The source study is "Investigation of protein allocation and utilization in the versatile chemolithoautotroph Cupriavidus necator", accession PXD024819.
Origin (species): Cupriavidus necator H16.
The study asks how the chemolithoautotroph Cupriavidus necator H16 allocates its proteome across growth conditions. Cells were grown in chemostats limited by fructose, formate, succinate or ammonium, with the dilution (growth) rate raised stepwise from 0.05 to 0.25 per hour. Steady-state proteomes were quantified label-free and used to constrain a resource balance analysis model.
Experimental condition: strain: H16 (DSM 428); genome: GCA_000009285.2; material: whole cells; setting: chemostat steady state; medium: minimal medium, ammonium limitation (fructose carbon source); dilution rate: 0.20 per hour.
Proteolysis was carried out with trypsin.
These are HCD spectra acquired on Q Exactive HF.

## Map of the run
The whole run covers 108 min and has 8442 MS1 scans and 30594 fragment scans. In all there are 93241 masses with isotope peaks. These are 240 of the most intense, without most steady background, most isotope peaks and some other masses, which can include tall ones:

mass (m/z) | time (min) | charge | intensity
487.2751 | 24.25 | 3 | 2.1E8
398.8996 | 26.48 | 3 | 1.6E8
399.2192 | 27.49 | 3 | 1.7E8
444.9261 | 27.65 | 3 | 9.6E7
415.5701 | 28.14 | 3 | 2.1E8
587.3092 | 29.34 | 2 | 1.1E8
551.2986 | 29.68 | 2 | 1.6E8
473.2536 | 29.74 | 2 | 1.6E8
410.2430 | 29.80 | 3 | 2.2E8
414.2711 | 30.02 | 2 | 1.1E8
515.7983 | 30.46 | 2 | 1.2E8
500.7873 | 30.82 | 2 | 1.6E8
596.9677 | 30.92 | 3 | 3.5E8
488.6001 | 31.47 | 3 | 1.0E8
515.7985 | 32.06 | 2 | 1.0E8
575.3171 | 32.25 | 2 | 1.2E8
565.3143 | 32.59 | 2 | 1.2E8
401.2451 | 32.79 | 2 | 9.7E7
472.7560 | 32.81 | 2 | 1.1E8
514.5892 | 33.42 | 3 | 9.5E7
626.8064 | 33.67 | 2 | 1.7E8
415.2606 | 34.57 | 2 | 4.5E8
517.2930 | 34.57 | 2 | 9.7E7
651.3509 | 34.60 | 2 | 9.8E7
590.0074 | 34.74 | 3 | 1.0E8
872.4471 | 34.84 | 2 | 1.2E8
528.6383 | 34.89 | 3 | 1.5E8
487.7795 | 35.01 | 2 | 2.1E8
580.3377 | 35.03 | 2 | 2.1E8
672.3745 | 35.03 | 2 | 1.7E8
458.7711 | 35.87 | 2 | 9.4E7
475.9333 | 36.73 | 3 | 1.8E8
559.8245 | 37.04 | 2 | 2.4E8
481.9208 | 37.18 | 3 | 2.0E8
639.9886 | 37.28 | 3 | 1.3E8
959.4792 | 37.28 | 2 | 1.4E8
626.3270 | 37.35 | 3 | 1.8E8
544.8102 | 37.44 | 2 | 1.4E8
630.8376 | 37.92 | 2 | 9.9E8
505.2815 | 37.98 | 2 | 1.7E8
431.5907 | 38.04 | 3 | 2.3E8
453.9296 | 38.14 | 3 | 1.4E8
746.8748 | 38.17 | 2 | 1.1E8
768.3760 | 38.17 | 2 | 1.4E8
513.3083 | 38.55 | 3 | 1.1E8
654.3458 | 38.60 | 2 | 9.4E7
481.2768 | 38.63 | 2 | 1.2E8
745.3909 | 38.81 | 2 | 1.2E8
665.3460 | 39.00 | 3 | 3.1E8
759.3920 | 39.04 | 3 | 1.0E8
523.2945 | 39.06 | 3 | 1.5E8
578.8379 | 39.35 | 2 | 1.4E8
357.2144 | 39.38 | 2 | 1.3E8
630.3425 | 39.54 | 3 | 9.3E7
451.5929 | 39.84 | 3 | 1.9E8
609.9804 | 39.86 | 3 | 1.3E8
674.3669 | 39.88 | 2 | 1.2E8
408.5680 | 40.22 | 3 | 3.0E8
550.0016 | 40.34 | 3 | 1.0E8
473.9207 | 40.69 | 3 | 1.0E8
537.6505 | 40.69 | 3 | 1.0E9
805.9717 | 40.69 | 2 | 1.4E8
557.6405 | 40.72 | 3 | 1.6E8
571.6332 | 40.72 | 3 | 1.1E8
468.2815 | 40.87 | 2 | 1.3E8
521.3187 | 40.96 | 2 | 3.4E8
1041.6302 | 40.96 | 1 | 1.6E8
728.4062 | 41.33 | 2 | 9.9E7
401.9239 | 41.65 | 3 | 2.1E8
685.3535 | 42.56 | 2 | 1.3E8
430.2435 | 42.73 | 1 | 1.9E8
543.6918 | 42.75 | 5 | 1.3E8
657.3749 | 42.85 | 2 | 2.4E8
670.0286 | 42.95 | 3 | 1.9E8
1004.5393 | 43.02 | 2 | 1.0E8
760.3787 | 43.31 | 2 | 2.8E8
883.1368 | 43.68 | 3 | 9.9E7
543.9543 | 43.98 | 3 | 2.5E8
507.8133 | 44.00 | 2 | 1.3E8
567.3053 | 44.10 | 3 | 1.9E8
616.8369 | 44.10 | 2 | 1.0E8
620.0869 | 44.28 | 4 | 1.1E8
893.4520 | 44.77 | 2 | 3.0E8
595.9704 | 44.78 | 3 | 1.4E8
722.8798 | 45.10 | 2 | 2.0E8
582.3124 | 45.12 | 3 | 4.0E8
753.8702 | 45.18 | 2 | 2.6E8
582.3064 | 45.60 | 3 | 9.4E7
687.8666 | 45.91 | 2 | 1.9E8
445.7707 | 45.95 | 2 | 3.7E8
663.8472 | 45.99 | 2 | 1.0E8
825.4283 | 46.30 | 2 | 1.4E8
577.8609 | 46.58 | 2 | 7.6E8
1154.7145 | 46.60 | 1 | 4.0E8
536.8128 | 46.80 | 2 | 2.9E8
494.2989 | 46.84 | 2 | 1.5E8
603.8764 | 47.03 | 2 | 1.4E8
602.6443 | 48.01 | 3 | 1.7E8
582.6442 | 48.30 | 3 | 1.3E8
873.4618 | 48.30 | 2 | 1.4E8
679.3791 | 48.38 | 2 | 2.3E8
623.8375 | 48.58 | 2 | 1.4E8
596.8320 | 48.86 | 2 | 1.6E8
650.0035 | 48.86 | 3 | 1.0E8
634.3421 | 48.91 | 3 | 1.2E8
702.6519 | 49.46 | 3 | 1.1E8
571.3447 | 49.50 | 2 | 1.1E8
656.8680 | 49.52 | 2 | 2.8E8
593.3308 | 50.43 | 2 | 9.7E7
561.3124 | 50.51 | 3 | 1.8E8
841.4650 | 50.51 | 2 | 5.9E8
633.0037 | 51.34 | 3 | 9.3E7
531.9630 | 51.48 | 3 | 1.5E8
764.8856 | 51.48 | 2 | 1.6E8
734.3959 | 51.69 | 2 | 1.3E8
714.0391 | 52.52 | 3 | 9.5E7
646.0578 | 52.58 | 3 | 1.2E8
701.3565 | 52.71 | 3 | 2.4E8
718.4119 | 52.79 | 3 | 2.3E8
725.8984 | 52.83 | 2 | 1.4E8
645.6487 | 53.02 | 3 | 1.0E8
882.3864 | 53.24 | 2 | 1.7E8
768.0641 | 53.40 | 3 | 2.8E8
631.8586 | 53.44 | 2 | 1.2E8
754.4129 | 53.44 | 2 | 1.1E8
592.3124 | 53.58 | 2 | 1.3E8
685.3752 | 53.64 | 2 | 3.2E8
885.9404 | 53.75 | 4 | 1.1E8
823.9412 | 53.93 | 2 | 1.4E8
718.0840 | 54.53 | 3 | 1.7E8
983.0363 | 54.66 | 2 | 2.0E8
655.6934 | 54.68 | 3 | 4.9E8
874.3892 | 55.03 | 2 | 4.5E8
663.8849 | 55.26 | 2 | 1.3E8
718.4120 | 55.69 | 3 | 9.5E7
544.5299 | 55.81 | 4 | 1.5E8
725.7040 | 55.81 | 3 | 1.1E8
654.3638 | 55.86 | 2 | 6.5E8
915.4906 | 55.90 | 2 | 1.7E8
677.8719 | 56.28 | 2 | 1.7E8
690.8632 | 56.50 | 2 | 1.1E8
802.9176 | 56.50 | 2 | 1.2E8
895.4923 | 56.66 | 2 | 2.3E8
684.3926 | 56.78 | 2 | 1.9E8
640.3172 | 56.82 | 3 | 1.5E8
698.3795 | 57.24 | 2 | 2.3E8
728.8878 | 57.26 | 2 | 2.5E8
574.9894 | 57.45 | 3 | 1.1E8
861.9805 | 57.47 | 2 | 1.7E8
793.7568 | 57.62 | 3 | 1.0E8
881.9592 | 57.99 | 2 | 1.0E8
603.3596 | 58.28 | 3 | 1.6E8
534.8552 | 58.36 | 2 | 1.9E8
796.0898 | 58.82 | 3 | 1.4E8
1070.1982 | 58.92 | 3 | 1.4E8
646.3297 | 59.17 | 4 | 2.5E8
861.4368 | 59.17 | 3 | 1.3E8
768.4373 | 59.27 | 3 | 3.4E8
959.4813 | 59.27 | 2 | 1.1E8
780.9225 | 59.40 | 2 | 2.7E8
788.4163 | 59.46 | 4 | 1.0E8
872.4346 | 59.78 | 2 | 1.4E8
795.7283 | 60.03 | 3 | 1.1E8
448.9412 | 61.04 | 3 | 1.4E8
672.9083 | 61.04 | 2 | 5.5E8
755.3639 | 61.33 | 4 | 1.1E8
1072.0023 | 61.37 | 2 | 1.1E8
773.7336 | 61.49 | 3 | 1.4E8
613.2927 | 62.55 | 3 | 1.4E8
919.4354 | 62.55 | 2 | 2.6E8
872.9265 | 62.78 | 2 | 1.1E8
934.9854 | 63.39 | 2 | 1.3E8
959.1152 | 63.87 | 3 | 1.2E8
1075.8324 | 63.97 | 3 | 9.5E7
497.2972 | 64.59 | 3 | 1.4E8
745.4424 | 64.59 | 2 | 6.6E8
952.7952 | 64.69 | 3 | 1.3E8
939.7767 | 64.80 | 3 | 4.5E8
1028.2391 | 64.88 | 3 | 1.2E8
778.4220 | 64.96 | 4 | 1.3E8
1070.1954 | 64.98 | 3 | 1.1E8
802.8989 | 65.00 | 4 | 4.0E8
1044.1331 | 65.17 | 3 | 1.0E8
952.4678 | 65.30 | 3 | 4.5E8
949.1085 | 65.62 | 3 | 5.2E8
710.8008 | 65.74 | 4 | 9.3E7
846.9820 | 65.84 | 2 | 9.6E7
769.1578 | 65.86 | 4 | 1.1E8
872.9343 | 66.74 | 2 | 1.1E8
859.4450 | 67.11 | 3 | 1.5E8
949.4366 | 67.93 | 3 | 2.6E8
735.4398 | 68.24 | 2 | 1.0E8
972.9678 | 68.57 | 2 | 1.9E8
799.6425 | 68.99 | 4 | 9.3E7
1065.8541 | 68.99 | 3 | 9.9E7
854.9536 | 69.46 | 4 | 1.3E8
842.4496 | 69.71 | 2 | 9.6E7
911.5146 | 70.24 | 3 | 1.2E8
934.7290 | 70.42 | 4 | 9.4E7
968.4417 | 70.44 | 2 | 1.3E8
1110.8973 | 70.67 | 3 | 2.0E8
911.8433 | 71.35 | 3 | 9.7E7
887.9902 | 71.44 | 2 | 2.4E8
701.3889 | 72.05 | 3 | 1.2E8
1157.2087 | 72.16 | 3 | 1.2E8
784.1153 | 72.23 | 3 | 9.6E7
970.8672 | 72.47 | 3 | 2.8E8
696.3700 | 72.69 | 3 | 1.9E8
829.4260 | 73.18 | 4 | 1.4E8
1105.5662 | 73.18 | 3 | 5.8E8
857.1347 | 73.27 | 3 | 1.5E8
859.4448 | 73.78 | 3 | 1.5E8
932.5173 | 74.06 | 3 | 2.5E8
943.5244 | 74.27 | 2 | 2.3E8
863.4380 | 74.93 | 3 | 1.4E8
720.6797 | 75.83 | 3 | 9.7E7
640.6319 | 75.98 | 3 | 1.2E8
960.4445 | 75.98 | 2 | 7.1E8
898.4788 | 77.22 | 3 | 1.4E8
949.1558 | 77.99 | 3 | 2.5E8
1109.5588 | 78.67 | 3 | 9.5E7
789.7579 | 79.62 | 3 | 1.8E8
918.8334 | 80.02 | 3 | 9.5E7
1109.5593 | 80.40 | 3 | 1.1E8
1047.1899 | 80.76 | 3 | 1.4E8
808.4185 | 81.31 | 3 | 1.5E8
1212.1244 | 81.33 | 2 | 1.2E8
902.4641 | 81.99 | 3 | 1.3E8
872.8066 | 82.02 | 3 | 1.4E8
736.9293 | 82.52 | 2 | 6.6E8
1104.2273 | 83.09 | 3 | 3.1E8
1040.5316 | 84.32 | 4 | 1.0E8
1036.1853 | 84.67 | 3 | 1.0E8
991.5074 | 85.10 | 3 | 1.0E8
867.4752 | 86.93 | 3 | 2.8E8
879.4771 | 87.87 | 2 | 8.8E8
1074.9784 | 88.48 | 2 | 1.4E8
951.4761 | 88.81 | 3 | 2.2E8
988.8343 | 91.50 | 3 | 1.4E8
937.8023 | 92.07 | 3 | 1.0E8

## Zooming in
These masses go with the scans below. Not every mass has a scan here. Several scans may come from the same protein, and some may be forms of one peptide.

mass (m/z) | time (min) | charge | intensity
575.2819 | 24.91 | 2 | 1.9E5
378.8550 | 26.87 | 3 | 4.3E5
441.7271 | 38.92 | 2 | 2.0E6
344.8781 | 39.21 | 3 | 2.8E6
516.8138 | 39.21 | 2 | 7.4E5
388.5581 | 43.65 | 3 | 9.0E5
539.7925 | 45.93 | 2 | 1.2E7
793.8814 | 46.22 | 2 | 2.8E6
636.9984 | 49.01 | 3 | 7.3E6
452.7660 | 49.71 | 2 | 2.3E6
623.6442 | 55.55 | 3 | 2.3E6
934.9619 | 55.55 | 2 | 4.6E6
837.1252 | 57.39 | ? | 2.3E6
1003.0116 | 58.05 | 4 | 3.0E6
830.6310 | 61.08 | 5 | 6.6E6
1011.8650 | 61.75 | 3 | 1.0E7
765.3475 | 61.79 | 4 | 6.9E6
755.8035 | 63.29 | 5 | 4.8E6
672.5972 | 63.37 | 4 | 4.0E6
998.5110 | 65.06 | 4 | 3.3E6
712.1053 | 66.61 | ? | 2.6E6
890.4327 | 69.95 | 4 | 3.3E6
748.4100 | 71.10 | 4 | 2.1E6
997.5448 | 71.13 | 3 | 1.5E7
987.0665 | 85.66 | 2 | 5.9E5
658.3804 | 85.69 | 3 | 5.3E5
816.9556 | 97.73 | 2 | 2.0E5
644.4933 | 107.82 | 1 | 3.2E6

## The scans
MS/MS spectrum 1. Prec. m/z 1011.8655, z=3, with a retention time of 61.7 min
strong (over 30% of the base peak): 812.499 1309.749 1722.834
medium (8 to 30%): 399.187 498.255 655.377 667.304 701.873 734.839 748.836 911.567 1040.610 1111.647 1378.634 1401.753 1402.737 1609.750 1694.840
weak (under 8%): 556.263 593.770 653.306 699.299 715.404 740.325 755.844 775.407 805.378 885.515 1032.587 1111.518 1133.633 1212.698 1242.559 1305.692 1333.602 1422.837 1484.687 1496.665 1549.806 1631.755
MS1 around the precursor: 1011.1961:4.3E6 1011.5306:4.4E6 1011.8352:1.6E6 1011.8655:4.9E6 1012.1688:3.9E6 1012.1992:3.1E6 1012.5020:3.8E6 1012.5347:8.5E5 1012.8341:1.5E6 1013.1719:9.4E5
Top candidate: VGSEDGERIENFYLIPTAEVPLTNIVR at M+2
Estimated probability: 0.90
Source protein: Serine--tRNA ligase (serS, Q0KDK9)
Explained peaks: y7 812.499 | y8 911.567 | y9 1040.610 | y10 1111.647 | y11 1212.698 | y12 1309.749 | y12++ 655.377 | y13 1422.837 | b11++ 593.770 | b12 1333.602 | b12++ 667.304 | b13 1496.665 | b13++ 748.836 | b14 1609.750 | b14++ 805.378 | b15 1722.834 | b13-NH3++ 740.325 | a15 1694.840 | int PTAE 399.187 | int PTAEV 498.255

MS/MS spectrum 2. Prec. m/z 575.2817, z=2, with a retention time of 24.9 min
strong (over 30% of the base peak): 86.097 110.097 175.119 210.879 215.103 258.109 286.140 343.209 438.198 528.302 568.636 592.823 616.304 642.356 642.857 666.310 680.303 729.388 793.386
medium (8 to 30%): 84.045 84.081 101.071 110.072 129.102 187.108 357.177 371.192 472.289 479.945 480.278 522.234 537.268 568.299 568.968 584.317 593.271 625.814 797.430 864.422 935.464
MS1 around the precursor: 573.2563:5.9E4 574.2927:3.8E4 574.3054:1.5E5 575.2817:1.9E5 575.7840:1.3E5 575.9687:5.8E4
Top candidate: VDAALSAAM(+15.99)ER
Estimated probability: 0.99
Source protein: Murein L,D-transpeptidase (E6A55_02715, A0AAE5ZB61)
Explained peaks: y1 175.119 | y4 522.234 | y5 593.271 | y6 680.303 | y7 793.386 | y8 864.422 | y9 935.464 | b2 215.103 | b3 286.140 | b4 357.177 | y6-CH4SO 616.304 | y7-CH4SO 729.388 | a2 187.108 | int DAA 258.109 | int DAAL 371.192 | E-H2O immonium 84.045 | L/I immonium 86.097

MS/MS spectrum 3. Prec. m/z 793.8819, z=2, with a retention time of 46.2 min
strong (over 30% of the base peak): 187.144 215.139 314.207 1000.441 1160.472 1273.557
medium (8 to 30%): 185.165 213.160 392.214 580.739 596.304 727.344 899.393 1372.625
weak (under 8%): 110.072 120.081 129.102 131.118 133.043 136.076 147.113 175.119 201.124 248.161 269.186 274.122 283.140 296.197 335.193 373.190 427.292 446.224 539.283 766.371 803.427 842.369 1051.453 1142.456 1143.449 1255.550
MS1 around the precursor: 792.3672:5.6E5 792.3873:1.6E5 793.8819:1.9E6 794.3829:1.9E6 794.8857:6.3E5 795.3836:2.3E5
Top candidate: TIVLC(+57.02)TGDMGFGSTK
Estimated probability: 0.99
Source protein: Serine--tRNA ligase (serS, Q0KDK9)
Explained peaks: y1 147.113 | y2 248.161 | y3 335.193 | y4 392.214 | y5 539.283 | y6 596.304 | y7 727.344 | y8 842.369 | y9 899.393 | y10 1000.441 | y11 1160.472 | y11++ 580.739 | y12 1273.557 | y13 1372.625 | b2 215.139 | b3 314.207 | b4 427.292 | y1-H2O 129.102 | y11-H2O 1142.456 | y11-NH3 1143.449 | y12-H2O 1255.550 | b3-H2O 296.197 | a2 187.144 | int IV-CO 185.165 | int IV 213.160 | int LC(+57.02) 274.122 | int VLC(+57.02) 373.190 | F immonium 120.081 | C(cam) immonium 133.043

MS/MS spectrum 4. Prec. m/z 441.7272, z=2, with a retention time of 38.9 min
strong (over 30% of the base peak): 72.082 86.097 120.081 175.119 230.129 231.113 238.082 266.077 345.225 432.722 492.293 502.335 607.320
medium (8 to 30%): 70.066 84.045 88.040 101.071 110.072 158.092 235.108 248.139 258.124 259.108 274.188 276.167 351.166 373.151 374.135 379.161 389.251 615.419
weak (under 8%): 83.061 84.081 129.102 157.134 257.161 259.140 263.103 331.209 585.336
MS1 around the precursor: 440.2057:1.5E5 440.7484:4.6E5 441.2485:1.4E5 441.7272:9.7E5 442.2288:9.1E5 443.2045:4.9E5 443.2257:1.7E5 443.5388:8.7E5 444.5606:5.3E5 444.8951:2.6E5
Top candidate: QFDFAVR
Estimated probability: 0.99
Source protein: Serine--tRNA ligase (serS, Q0KDK9)
Explained peaks: y1 175.119 | y2 274.188 | y3 345.225 | y4 492.293 | y5 607.320 | y1-NH3 158.092 | y2-NH3 257.161 | b2-H2O 258.124 | b2-NH3 259.108 | b3-H2O 373.151 | b3-NH3 374.135 | a1 101.071 | a2 248.139 | precursor-H2O++ 432.722 | int FD-CO 235.108 | int FD 263.103 | V immonium 72.082 | Q-NH3 immonium 84.045 | D immonium 88.040 | F immonium 120.081

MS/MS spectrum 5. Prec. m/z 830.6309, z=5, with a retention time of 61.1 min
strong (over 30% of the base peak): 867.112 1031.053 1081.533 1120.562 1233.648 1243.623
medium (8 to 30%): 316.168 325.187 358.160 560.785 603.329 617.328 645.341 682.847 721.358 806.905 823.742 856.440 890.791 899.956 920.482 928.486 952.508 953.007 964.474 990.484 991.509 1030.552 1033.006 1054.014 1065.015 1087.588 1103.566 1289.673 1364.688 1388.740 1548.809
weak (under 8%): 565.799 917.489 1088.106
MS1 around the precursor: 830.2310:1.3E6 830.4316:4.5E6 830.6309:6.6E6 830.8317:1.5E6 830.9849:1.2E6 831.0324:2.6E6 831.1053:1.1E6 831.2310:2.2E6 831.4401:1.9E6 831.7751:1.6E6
Top candidate: LDEIQAHLAELMLAIPNLPHESVPVGNDETQNVEVRR at M+2
Estimated probability: 0.90
Source protein: Serine--tRNA ligase (serS, Q0KDK9)
Explained peaks: y9++ 565.799 | y14++ 806.905 | y15++ 856.440 | y16++ 899.956 | y17++ 964.474 | y18++ 1033.006 | y19++ 1081.533 | y19+++ 721.358 | y22++ 1243.623 | y23+++ 867.112 | y24+++ 890.791 | y25+++ 928.486 | b3 358.160 | b8 920.482 | b10 1120.562 | b10++ 560.785 | b11 1233.648 | b11++ 617.328 | b12 1364.688 | b12++ 682.847 | b14 1548.809 | int MLA 316.168 | int IPN 325.187

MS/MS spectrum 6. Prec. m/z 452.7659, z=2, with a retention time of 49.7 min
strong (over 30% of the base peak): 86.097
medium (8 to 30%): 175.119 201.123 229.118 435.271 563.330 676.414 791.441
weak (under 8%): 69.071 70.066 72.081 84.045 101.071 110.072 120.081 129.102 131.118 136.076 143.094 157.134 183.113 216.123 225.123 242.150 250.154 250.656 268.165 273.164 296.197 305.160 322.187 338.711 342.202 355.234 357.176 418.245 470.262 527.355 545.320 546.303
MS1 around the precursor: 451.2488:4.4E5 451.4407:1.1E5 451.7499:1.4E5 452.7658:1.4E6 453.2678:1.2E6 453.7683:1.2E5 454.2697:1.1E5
Top candidate: LDIQLFR
Estimated probability: 0.99
Source protein: Serine--tRNA ligase (serS, Q0KDK9)
Explained peaks: y1 175.119 | y2 322.187 | y3 435.271 | y4 563.330 | y5 676.414 | y5++ 338.711 | y6 791.441 | b2 229.118 | b3 342.202 | b4 470.262 | y2-NH3 305.160 | y3-NH3 418.245 | y4-H2O 545.320 | y4-NH3 546.303 | a2 201.123 | int IQ 242.150 | int IQL 355.234 | int DIQ 357.176 | Q-NH3 immonium 84.045 | L/I immonium 86.097 | Q immonium 101.071 | F immonium 120.081

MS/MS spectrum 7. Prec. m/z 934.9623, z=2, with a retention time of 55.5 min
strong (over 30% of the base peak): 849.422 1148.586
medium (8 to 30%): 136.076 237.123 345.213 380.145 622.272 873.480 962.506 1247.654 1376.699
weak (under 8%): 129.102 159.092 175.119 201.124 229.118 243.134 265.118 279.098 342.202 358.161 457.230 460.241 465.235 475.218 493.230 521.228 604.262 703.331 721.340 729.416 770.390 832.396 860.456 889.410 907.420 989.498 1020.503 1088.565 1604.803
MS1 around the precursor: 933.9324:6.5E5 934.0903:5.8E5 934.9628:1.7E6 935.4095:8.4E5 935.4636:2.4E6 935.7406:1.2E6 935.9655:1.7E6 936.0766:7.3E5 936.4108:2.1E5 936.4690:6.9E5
Top candidate: TYDLEVWIPAQNTYR
Estimated probability: 0.99
Source protein: Serine--tRNA ligase (serS, Q0KDK9)
Explained peaks: y1 175.119 | y7 849.422 | y8 962.506 | y9 1148.586 | y10 1247.654 | y11 1376.699 | y13 1604.803 | b2 265.118 | b3 380.145 | b4 493.230 | b5 622.272 | b6 721.340 | b7 907.420 | b8 1020.503 | y7-NH3 832.396 | b4-H2O 475.218 | b5-H2O 604.262 | b6-H2O 703.331 | b7-H2O 889.410 | a2 237.123 | a4 465.235 | int DL-CO 201.124 | int DL 229.118 | int LE 243.134 | int YD 279.098 | int LEV 342.202 | int DLE 358.161 | int DLEV 457.230 | int YDLE 521.228 | Y immonium 136.076 | W immonium 159.092

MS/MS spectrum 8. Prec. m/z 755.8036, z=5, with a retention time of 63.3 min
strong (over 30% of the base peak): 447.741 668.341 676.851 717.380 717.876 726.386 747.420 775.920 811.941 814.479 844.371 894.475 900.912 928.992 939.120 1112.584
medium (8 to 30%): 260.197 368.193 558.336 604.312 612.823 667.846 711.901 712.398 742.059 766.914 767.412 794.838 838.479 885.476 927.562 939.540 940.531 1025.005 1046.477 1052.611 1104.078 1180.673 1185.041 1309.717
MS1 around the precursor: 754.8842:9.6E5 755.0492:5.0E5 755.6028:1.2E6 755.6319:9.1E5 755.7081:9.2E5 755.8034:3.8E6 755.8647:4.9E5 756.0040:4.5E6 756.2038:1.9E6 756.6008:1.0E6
Top candidate: QHQFDKVELVQVVPAAQSFEALEQLTGHAEAILK at M+1
Estimated probability: 0.90
Source protein: Serine--tRNA ligase (serS, Q0KDK9)
Explained peaks: y2 260.197 | y8 838.479 | y10 1052.611 | y11 1180.673 | y12 1309.717 | y13++ 711.901 | y14++ 747.420 | y15++ 811.941 | y16++ 885.476 | y17++ 928.992 | y21++ 1112.584 | y21+++ 742.059 | b10++ 612.823 | b11++ 676.851 | b12++ 726.386 | b13++ 775.920 | y21-NH3++ 1104.078 | b10-NH3++ 604.312 | b11-H2O++ 667.846 | b11-NH3++ 668.341 | b12-H2O++ 717.380 | b12-NH3++ 717.876 | b13-H2O++ 766.914 | b13-NH3++ 767.412 | int PAAQ 368.193 | y13++ isotope 712.398

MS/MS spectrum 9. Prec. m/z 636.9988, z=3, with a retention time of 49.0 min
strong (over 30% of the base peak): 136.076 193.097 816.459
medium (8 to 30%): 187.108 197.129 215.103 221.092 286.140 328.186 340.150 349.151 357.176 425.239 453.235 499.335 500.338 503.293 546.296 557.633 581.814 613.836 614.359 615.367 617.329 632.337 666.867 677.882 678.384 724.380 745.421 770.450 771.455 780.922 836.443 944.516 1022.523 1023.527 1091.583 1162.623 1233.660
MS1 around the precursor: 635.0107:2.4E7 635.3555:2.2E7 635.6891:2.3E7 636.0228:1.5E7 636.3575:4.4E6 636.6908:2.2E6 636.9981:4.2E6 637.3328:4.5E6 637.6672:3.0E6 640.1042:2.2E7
Top candidate: GYQLDVAAFQALEAERK
Estimated probability: 0.99
Source protein: Serine--tRNA ligase (serS, Q0KDK9)
Explained peaks: y4 503.293 | y5 632.337 | y6 745.421 | y7 816.459 | y8 944.516 | y9 1091.583 | y9++ 546.296 | y10 1162.623 | y10++ 581.814 | y11 1233.660 | y11++ 617.329 | y12++ 666.867 | y13++ 724.380 | y14++ 780.922 | b2 221.092 | b3 349.151 | y15-NH3++ 836.443 | a2 193.097 | int DV-CO 187.108 | int DV 215.103 | int DVA 286.140 | int LDV 328.186 | int QLD 357.176 | Y immonium 136.076

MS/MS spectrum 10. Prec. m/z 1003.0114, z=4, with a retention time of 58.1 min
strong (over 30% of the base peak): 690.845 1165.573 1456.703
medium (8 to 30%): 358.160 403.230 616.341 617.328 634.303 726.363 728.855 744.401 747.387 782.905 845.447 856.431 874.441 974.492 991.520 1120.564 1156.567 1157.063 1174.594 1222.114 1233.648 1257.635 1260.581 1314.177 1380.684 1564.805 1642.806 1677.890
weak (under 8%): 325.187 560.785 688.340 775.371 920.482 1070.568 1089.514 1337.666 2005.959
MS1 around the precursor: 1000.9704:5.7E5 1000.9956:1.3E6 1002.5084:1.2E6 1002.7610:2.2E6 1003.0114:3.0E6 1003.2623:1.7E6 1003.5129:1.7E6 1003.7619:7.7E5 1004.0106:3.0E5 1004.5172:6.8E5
Top candidate: LDEIQAHLAELM(+15.99)LAIPNLPHESVPVGNDETQNVEVR at M+2
Estimated probability: 0.99
Source protein: Serine--tRNA ligase (serS, Q0KDK9)
Explained peaks: y3 403.230 | y5 616.341 | y6 744.401 | y7 845.447 | y8 974.492 | y9 1089.514 | y11 1260.581 | y13 1456.703 | y13++ 728.855 | y15 1642.806 | y18 2005.959 | y21++ 1165.573 | y22++ 1222.114 | y23++ 1257.635 | y24++ 1314.177 | b3 358.160 | b8 920.482 | b9 991.520 | b10 1120.564 | b10++ 560.785 | b11 1233.648 | b11++ 617.328 | b12 1380.684 | b12++ 690.845 | b13++ 747.387 | b14 1564.805 | b14++ 782.905 | b15 1677.890 | y21-H2O++ 1156.567 | y21-NH3++ 1157.063 | b21-NH3++ 1174.594 | int IPN 325.187 | int PNLPHE 688.340

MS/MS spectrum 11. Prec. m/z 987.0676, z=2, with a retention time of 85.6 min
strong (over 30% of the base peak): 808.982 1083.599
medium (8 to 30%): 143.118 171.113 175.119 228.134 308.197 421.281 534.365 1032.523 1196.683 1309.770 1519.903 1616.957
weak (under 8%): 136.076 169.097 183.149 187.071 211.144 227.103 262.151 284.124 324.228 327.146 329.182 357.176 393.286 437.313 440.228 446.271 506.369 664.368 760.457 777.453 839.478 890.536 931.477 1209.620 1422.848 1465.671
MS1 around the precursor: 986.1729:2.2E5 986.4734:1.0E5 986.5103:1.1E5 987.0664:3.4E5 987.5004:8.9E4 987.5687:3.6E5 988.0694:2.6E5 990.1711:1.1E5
Top candidate: AVGEPPLLLPFSVFFAIR
Estimated probability: 0.99
Source protein: Xanthine dehydrogenase, subunit B (xdhB1, Q0KCW3)
Explained peaks: y1 175.119 | y7 839.478 | y9 1083.599 | y10 1196.683 | y11 1309.770 | y12 1422.848 | y13 1519.903 | y13++ 760.457 | y14 1616.957 | y14++ 808.982 | b2 171.113 | b3 228.134 | b4 357.176 | b7 664.368 | b8 777.453 | b9 890.536 | a2 143.118 | a4 329.182 | int PL-CO 183.149 | int GE 187.071 | int PL 211.144 | int EP 227.103 | int GEP 284.124 | int PPL 308.197 | int PLL 324.228 | int PPLL 421.281 | int PLLL 437.313 | int PPLLL 534.365

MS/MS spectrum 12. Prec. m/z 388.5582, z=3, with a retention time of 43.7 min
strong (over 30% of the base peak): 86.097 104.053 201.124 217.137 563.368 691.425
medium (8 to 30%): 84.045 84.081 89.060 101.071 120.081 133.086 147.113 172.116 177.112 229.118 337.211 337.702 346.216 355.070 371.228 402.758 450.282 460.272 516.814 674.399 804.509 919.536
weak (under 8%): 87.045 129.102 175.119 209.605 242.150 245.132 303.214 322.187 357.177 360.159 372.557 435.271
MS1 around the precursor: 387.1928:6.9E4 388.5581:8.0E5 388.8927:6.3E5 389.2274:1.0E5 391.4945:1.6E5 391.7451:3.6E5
Top candidate: MLDIQLFRK
Estimated probability: 0.99
Source protein: Serine--tRNA ligase (serS, Q0KDK9)
Explained peaks: y1 147.113 | y2 303.214 | y3 450.282 | y4 563.368 | y5 691.425 | y5++ 346.216 | y6 804.509 | y6++ 402.758 | y7 919.536 | y7++ 460.272 | y8++ 516.814 | b2 245.132 | b3 360.159 | y1-H2O 129.102 | y5-NH3 674.399 | y5-NH3++ 337.702 | a2 217.137 | int LD-CO 201.124 | int LD 229.118 | int IQ 242.150 | int DIQ 357.177 | Q-NH3 immonium 84.045 | K-NH3 immonium 84.081 | L/I immonium 86.097 | Q immonium 101.071 | M immonium 104.053 | F immonium 120.081

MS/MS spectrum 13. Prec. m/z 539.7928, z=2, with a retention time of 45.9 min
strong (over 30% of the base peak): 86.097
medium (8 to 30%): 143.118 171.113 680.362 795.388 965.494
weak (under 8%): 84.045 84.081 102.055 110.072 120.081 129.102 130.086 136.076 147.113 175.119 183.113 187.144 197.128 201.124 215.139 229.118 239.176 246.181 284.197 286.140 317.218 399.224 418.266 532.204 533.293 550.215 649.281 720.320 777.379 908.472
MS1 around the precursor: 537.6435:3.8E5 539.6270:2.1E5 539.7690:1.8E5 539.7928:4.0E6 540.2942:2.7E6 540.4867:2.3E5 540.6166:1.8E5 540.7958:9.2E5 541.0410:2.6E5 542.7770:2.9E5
Top candidate: LGLDFDTAVK
Estimated probability: 0.99
Source protein: Serine--tRNA ligase (serS, Q0KDK9)
Explained peaks: y1 147.113 | y2 246.181 | y3 317.218 | y4 418.266 | y5 533.293 | y6 680.362 | y7 795.388 | y8 908.472 | y9 965.494 | b2 171.113 | b3 284.197 | b4 399.224 | y1-H2O 129.102 | y1-NH3 130.086 | y7-H2O 777.379 | a2 143.118 | int LD-CO 201.124 | int LD 229.118 | int GLD 286.140 | K-NH3 immonium 84.081 | L/I immonium 86.097 | F immonium 120.081

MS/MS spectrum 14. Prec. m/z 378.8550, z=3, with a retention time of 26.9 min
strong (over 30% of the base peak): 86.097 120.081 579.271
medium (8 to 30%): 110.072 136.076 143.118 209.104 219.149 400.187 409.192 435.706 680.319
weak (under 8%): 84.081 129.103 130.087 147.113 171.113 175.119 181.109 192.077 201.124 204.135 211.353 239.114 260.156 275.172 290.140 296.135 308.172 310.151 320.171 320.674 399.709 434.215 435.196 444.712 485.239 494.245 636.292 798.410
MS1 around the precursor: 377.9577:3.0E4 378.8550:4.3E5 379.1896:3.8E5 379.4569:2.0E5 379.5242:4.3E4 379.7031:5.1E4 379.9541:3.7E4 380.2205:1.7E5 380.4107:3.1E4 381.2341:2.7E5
Top candidate: FVAHTPC(+57.02)FR
Estimated probability: 0.99
Source protein: Serine--tRNA ligase (serS, Q0KDK9)
Explained peaks: y1 175.119 | y4 579.271 | y4++ 290.140 | y5 680.319 | y6++ 409.192 | y7++ 444.712 | y8++ 494.245 | y6-H2O++ 400.187 | y7-H2O++ 435.706 | y8-H2O++ 485.239 | a2 219.149 | int VA-CO 143.118 | int VA 171.113 | int AH-CO 181.109 | int AH 209.104 | int HT 239.114 | int VAH 308.172 | int AHT 310.151 | H immonium 110.072 | F immonium 120.081

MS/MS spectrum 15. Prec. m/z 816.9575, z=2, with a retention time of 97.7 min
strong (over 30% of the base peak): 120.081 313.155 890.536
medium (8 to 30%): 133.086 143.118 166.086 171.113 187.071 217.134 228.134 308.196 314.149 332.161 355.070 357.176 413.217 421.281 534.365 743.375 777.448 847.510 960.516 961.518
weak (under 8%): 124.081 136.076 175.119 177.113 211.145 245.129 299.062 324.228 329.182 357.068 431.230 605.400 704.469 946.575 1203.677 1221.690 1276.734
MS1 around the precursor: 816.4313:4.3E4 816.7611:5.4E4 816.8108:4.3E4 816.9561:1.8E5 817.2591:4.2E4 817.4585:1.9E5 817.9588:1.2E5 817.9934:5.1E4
Against scan 11, the neutral mass is about 340.22 Da lighter. The peaks in common include scan 11's b2, b3, b4, b8 and b9. Shifted by that mass: scan 11's y9 to 743.375 (y6 here), y14 to 1276.734 (y11 here).
Top candidate: AVGEPPLLLPFSVFF
Estimated probability: 0.99
Source protein: Xanthine dehydrogenase, subunit B (xdhB1, Q0KCW3)
Explained peaks: y1 166.086 | y2 313.155 | y6 743.375 | y11 1276.734 | b2 171.113 | b3 228.134 | b4 357.176 | b8 777.448 | b9 890.536 | b12 1221.690 | b12-H2O 1203.677 | a2 143.118 | a4 329.182 | int GE 187.071 | int PL 211.145 | int PF-CO 217.134 | int PF 245.129 | int PPL 308.196 | int PFS-H2O 314.149 | int PLL 324.228 | int PFS 332.161 | int PPLL 421.281 | int PFSV 431.230 | int PPLLL 534.365 | F immonium 120.081

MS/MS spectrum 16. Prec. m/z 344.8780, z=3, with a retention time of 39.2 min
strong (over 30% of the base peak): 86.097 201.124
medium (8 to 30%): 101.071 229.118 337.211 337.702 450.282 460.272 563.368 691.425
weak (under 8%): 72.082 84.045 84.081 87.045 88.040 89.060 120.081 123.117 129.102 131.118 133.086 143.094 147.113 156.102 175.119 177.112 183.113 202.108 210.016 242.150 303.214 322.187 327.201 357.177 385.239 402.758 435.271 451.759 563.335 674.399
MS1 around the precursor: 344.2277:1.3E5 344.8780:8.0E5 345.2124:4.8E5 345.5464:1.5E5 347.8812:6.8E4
Relative to scan 6, this peptide measures about 128.09 Da heavier. The peaks in common include that scan's b2. Shifted by that mass, divided by the ion's charge: scan 6's y1 to 303.214 (y2 here), y2 to 450.282 (y3 here), y3 to 563.368 (y4 here), y4 to 691.425 (y5 here), y5++ to 402.758 (y6++ here).
Top candidate: LDIQLFRK
Estimated probability: 0.99
Source protein: Serine--tRNA ligase (serS, Q0KDK9)
Explained peaks: y1 147.113 | y2 303.214 | y3 450.282 | y4 563.368 | y5 691.425 | y6++ 402.758 | y7++ 460.272 | b2 229.118 | y1-H2O 129.102 | y5-NH3 674.399 | y5-NH3++ 337.702 | y7-NH3++ 451.759 | a2 201.124 | int IQ 242.150 | int DIQ 357.177 | Q-NH3 immonium 84.045 | K-NH3 immonium 84.081 | L/I immonium 86.097 | D immonium 88.040 | Q immonium 101.071 | F immonium 120.081

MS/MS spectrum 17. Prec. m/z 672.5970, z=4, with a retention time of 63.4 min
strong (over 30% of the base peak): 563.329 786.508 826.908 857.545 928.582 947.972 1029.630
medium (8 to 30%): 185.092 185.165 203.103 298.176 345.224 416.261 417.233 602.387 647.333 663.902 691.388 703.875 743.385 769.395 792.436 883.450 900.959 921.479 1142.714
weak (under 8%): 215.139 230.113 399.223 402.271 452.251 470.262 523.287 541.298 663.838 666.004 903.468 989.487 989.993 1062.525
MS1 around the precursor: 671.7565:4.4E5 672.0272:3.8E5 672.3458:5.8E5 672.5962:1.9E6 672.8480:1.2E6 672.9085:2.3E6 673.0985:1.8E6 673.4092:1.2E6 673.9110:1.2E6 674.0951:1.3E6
Top candidate: no peptide assigned
A peptide near this m/z would explain some peaks: TTLTAAIATVLAAK, charge 2, m/z 672.91; its peaks: b2 203.103 | y4 402.271 | b4 417.233 | y6 602.387 | y8 786.508 | y9 857.545 | y10 928.582 | y11 1029.630 | y12 1142.714

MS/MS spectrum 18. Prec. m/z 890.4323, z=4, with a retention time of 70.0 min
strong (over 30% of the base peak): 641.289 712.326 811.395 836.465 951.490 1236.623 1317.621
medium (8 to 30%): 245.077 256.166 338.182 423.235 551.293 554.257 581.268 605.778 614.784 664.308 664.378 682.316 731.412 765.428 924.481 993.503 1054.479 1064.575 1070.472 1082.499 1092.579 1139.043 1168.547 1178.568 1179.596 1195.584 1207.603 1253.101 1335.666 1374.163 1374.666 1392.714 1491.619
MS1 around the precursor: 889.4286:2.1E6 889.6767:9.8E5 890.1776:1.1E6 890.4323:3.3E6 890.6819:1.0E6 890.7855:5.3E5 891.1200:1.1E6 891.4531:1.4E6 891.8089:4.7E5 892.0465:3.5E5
Top candidate: TEHNVTPYGQTVEDNVIHELIDELVASSEYR at M+1
Estimated probability: 0.90
Source protein: Xanthine dehydrogenase, subunit B (xdhB1, Q0KCW3)
Explained peaks: y2 338.182 | y4 554.257 | y5 641.289 | y6 712.326 | y7 811.395 | y8 924.481 | y10 1168.547 | b5 581.268 | b6 682.316 | b11++ 614.784 | b19++ 1082.499 | b20++ 1139.043 | b21++ 1195.584 | b22++ 1253.101 | b23++ 1317.621 | b24++ 1374.163 | b11-H2O++ 605.778 | int ED 245.077 | b24++ isotope 1374.666

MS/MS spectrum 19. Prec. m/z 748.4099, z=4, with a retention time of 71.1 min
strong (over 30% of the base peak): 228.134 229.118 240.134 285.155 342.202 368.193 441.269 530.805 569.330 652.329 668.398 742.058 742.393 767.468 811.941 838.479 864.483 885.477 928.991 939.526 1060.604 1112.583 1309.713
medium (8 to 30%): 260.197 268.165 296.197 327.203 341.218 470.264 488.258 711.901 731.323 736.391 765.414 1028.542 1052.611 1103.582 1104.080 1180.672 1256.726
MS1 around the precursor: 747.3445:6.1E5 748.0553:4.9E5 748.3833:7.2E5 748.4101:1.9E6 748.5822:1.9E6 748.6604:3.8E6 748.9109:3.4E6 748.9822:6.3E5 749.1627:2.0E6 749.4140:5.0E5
Top candidate: VELVQVVPAAQSFEALEQLTGHAEAILK
Estimated probability: 0.99
Source protein: Serine--tRNA ligase (serS, Q0KDK9)
Explained peaks: y2 260.197 | y8 838.479 | y9 939.526 | y9++ 470.264 | y10 1052.611 | y11 1180.672 | y12 1309.713 | y13++ 711.901 | y15++ 811.941 | y16++ 885.477 | y17++ 928.991 | y19++ 1028.542 | y21++ 1112.583 | y21+++ 742.058 | b2 229.118 | b3 342.202 | b4 441.269 | b5 569.330 | b6 668.398 | b7 767.468 | y21-H2O++ 1103.582 | y21-NH3++ 1104.080 | int VQ 228.134 | int PAA 240.134 | int VPA 268.165 | int VVP 296.197 | int VQV 327.203 | int LVQ 341.218 | int PAAQ 368.193 | y21+++ isotope 742.393

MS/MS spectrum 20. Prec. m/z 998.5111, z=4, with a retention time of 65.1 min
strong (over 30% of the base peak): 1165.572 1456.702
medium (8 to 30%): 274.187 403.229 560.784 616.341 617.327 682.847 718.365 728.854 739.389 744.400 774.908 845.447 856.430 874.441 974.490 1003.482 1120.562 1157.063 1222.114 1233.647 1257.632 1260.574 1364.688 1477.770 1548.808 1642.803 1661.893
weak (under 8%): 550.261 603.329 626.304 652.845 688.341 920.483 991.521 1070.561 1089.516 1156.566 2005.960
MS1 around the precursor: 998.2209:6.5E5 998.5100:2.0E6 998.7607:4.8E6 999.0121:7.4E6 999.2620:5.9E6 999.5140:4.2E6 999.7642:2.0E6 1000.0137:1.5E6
Top candidate: LDEIQAHLAELMLAIPNLPHESVPVGNDETQNVEVR
Estimated probability: 0.99
Source protein: Serine--tRNA ligase (serS, Q0KDK9)
Explained peaks: y2 274.187 | y3 403.229 | y5 616.341 | y6 744.400 | y7 845.447 | y8 974.490 | y9 1089.516 | y11 1260.574 | y13 1456.702 | y13++ 728.854 | y15 1642.803 | y18 2005.960 | y18++ 1003.482 | y21++ 1165.572 | y22++ 1222.114 | y23++ 1257.632 | b8 920.483 | b9 991.521 | b10 1120.562 | b10++ 560.784 | b11 1233.647 | b11++ 617.327 | b12 1364.688 | b12++ 682.847 | b13 1477.770 | b13++ 739.389 | b14 1548.808 | b14++ 774.908 | b15 1661.893 | y21-H2O++ 1156.566 | y21-NH3++ 1157.063 | int PHESV 550.261 | int PNLPHE 688.341

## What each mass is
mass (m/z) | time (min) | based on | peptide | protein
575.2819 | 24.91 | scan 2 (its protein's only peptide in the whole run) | VDAALSAAM(+15.99)ER | Murein L,D-transpeptidase (A0AAE5ZB61) (rests on one peptide)
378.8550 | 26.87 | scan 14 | FVAHTPC(+57.02)FR | serS
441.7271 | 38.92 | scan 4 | QFDFAVR | serS
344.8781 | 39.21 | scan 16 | LDIQLFRK | serS
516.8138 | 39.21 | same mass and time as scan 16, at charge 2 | LDIQLFRK | serS
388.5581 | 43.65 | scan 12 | MLDIQLFRK | serS
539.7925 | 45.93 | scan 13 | LGLDFDTAVK | serS
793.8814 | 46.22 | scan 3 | TIVLC(+57.02)TGDMGFGSTK | serS
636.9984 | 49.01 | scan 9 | GYQLDVAAFQALEAERK | serS
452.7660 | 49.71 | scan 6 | LDIQLFR | serS
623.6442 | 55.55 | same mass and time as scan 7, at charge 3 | TYDLEVWIPAQNTYR | serS
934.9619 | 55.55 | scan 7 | TYDLEVWIPAQNTYR | serS
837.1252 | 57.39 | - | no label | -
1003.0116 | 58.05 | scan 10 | LDEIQAHLAELM(+15.99)LAIPNLPHESVPVGNDETQNVEVR at M+2 | serS
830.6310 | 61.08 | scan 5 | LDEIQAHLAELMLAIPNLPHESVPVGNDETQNVEVRR at M+2 | serS
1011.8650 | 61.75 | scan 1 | VGSEDGERIENFYLIPTAEVPLTNIVR at M+2 | serS
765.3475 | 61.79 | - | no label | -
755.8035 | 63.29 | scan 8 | QHQFDKVELVQVVPAAQSFEALEQLTGHAEAILK at M+1 | serS
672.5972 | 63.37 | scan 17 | no label | -
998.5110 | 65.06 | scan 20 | LDEIQAHLAELMLAIPNLPHESVPVGNDETQNVEVR | serS
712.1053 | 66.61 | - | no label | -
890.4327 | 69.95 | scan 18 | TEHNVTPYGQTVEDNVIHELIDELVASSEYR at M+1 | xdhB1
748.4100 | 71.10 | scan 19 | VELVQVVPAAQSFEALEQLTGHAEAILK | serS
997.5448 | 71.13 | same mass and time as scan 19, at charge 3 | VELVQVVPAAQSFEALEQLTGHAEAILK | serS
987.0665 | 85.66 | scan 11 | AVGEPPLLLPFSVFFAIR | xdhB1
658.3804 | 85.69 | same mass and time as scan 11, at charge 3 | AVGEPPLLLPFSVFFAIR | xdhB1
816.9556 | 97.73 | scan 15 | AVGEPPLLLPFSVFF | xdhB1
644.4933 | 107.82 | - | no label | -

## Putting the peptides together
- Scans 1, 3, 4, 5, 6, 7, 8, 9, 10, 12, 13, 14, 16, 19 and 20: 14 peptides of Serine--tRNA ligase (serS, Q0KDK9). These scans cover residues 1-9, 22-38, 89-125, 131-137, 146-155, 223-249, 262-270, 286-319 and 327-356 of its 434 residues.
- Scans 11, 15 and 18: 3 peptides of Xanthine dehydrogenase, subunit B (xdhB1, Q0KCW3). These scans cover residues 397-427 and 726-743 of its 822 residues.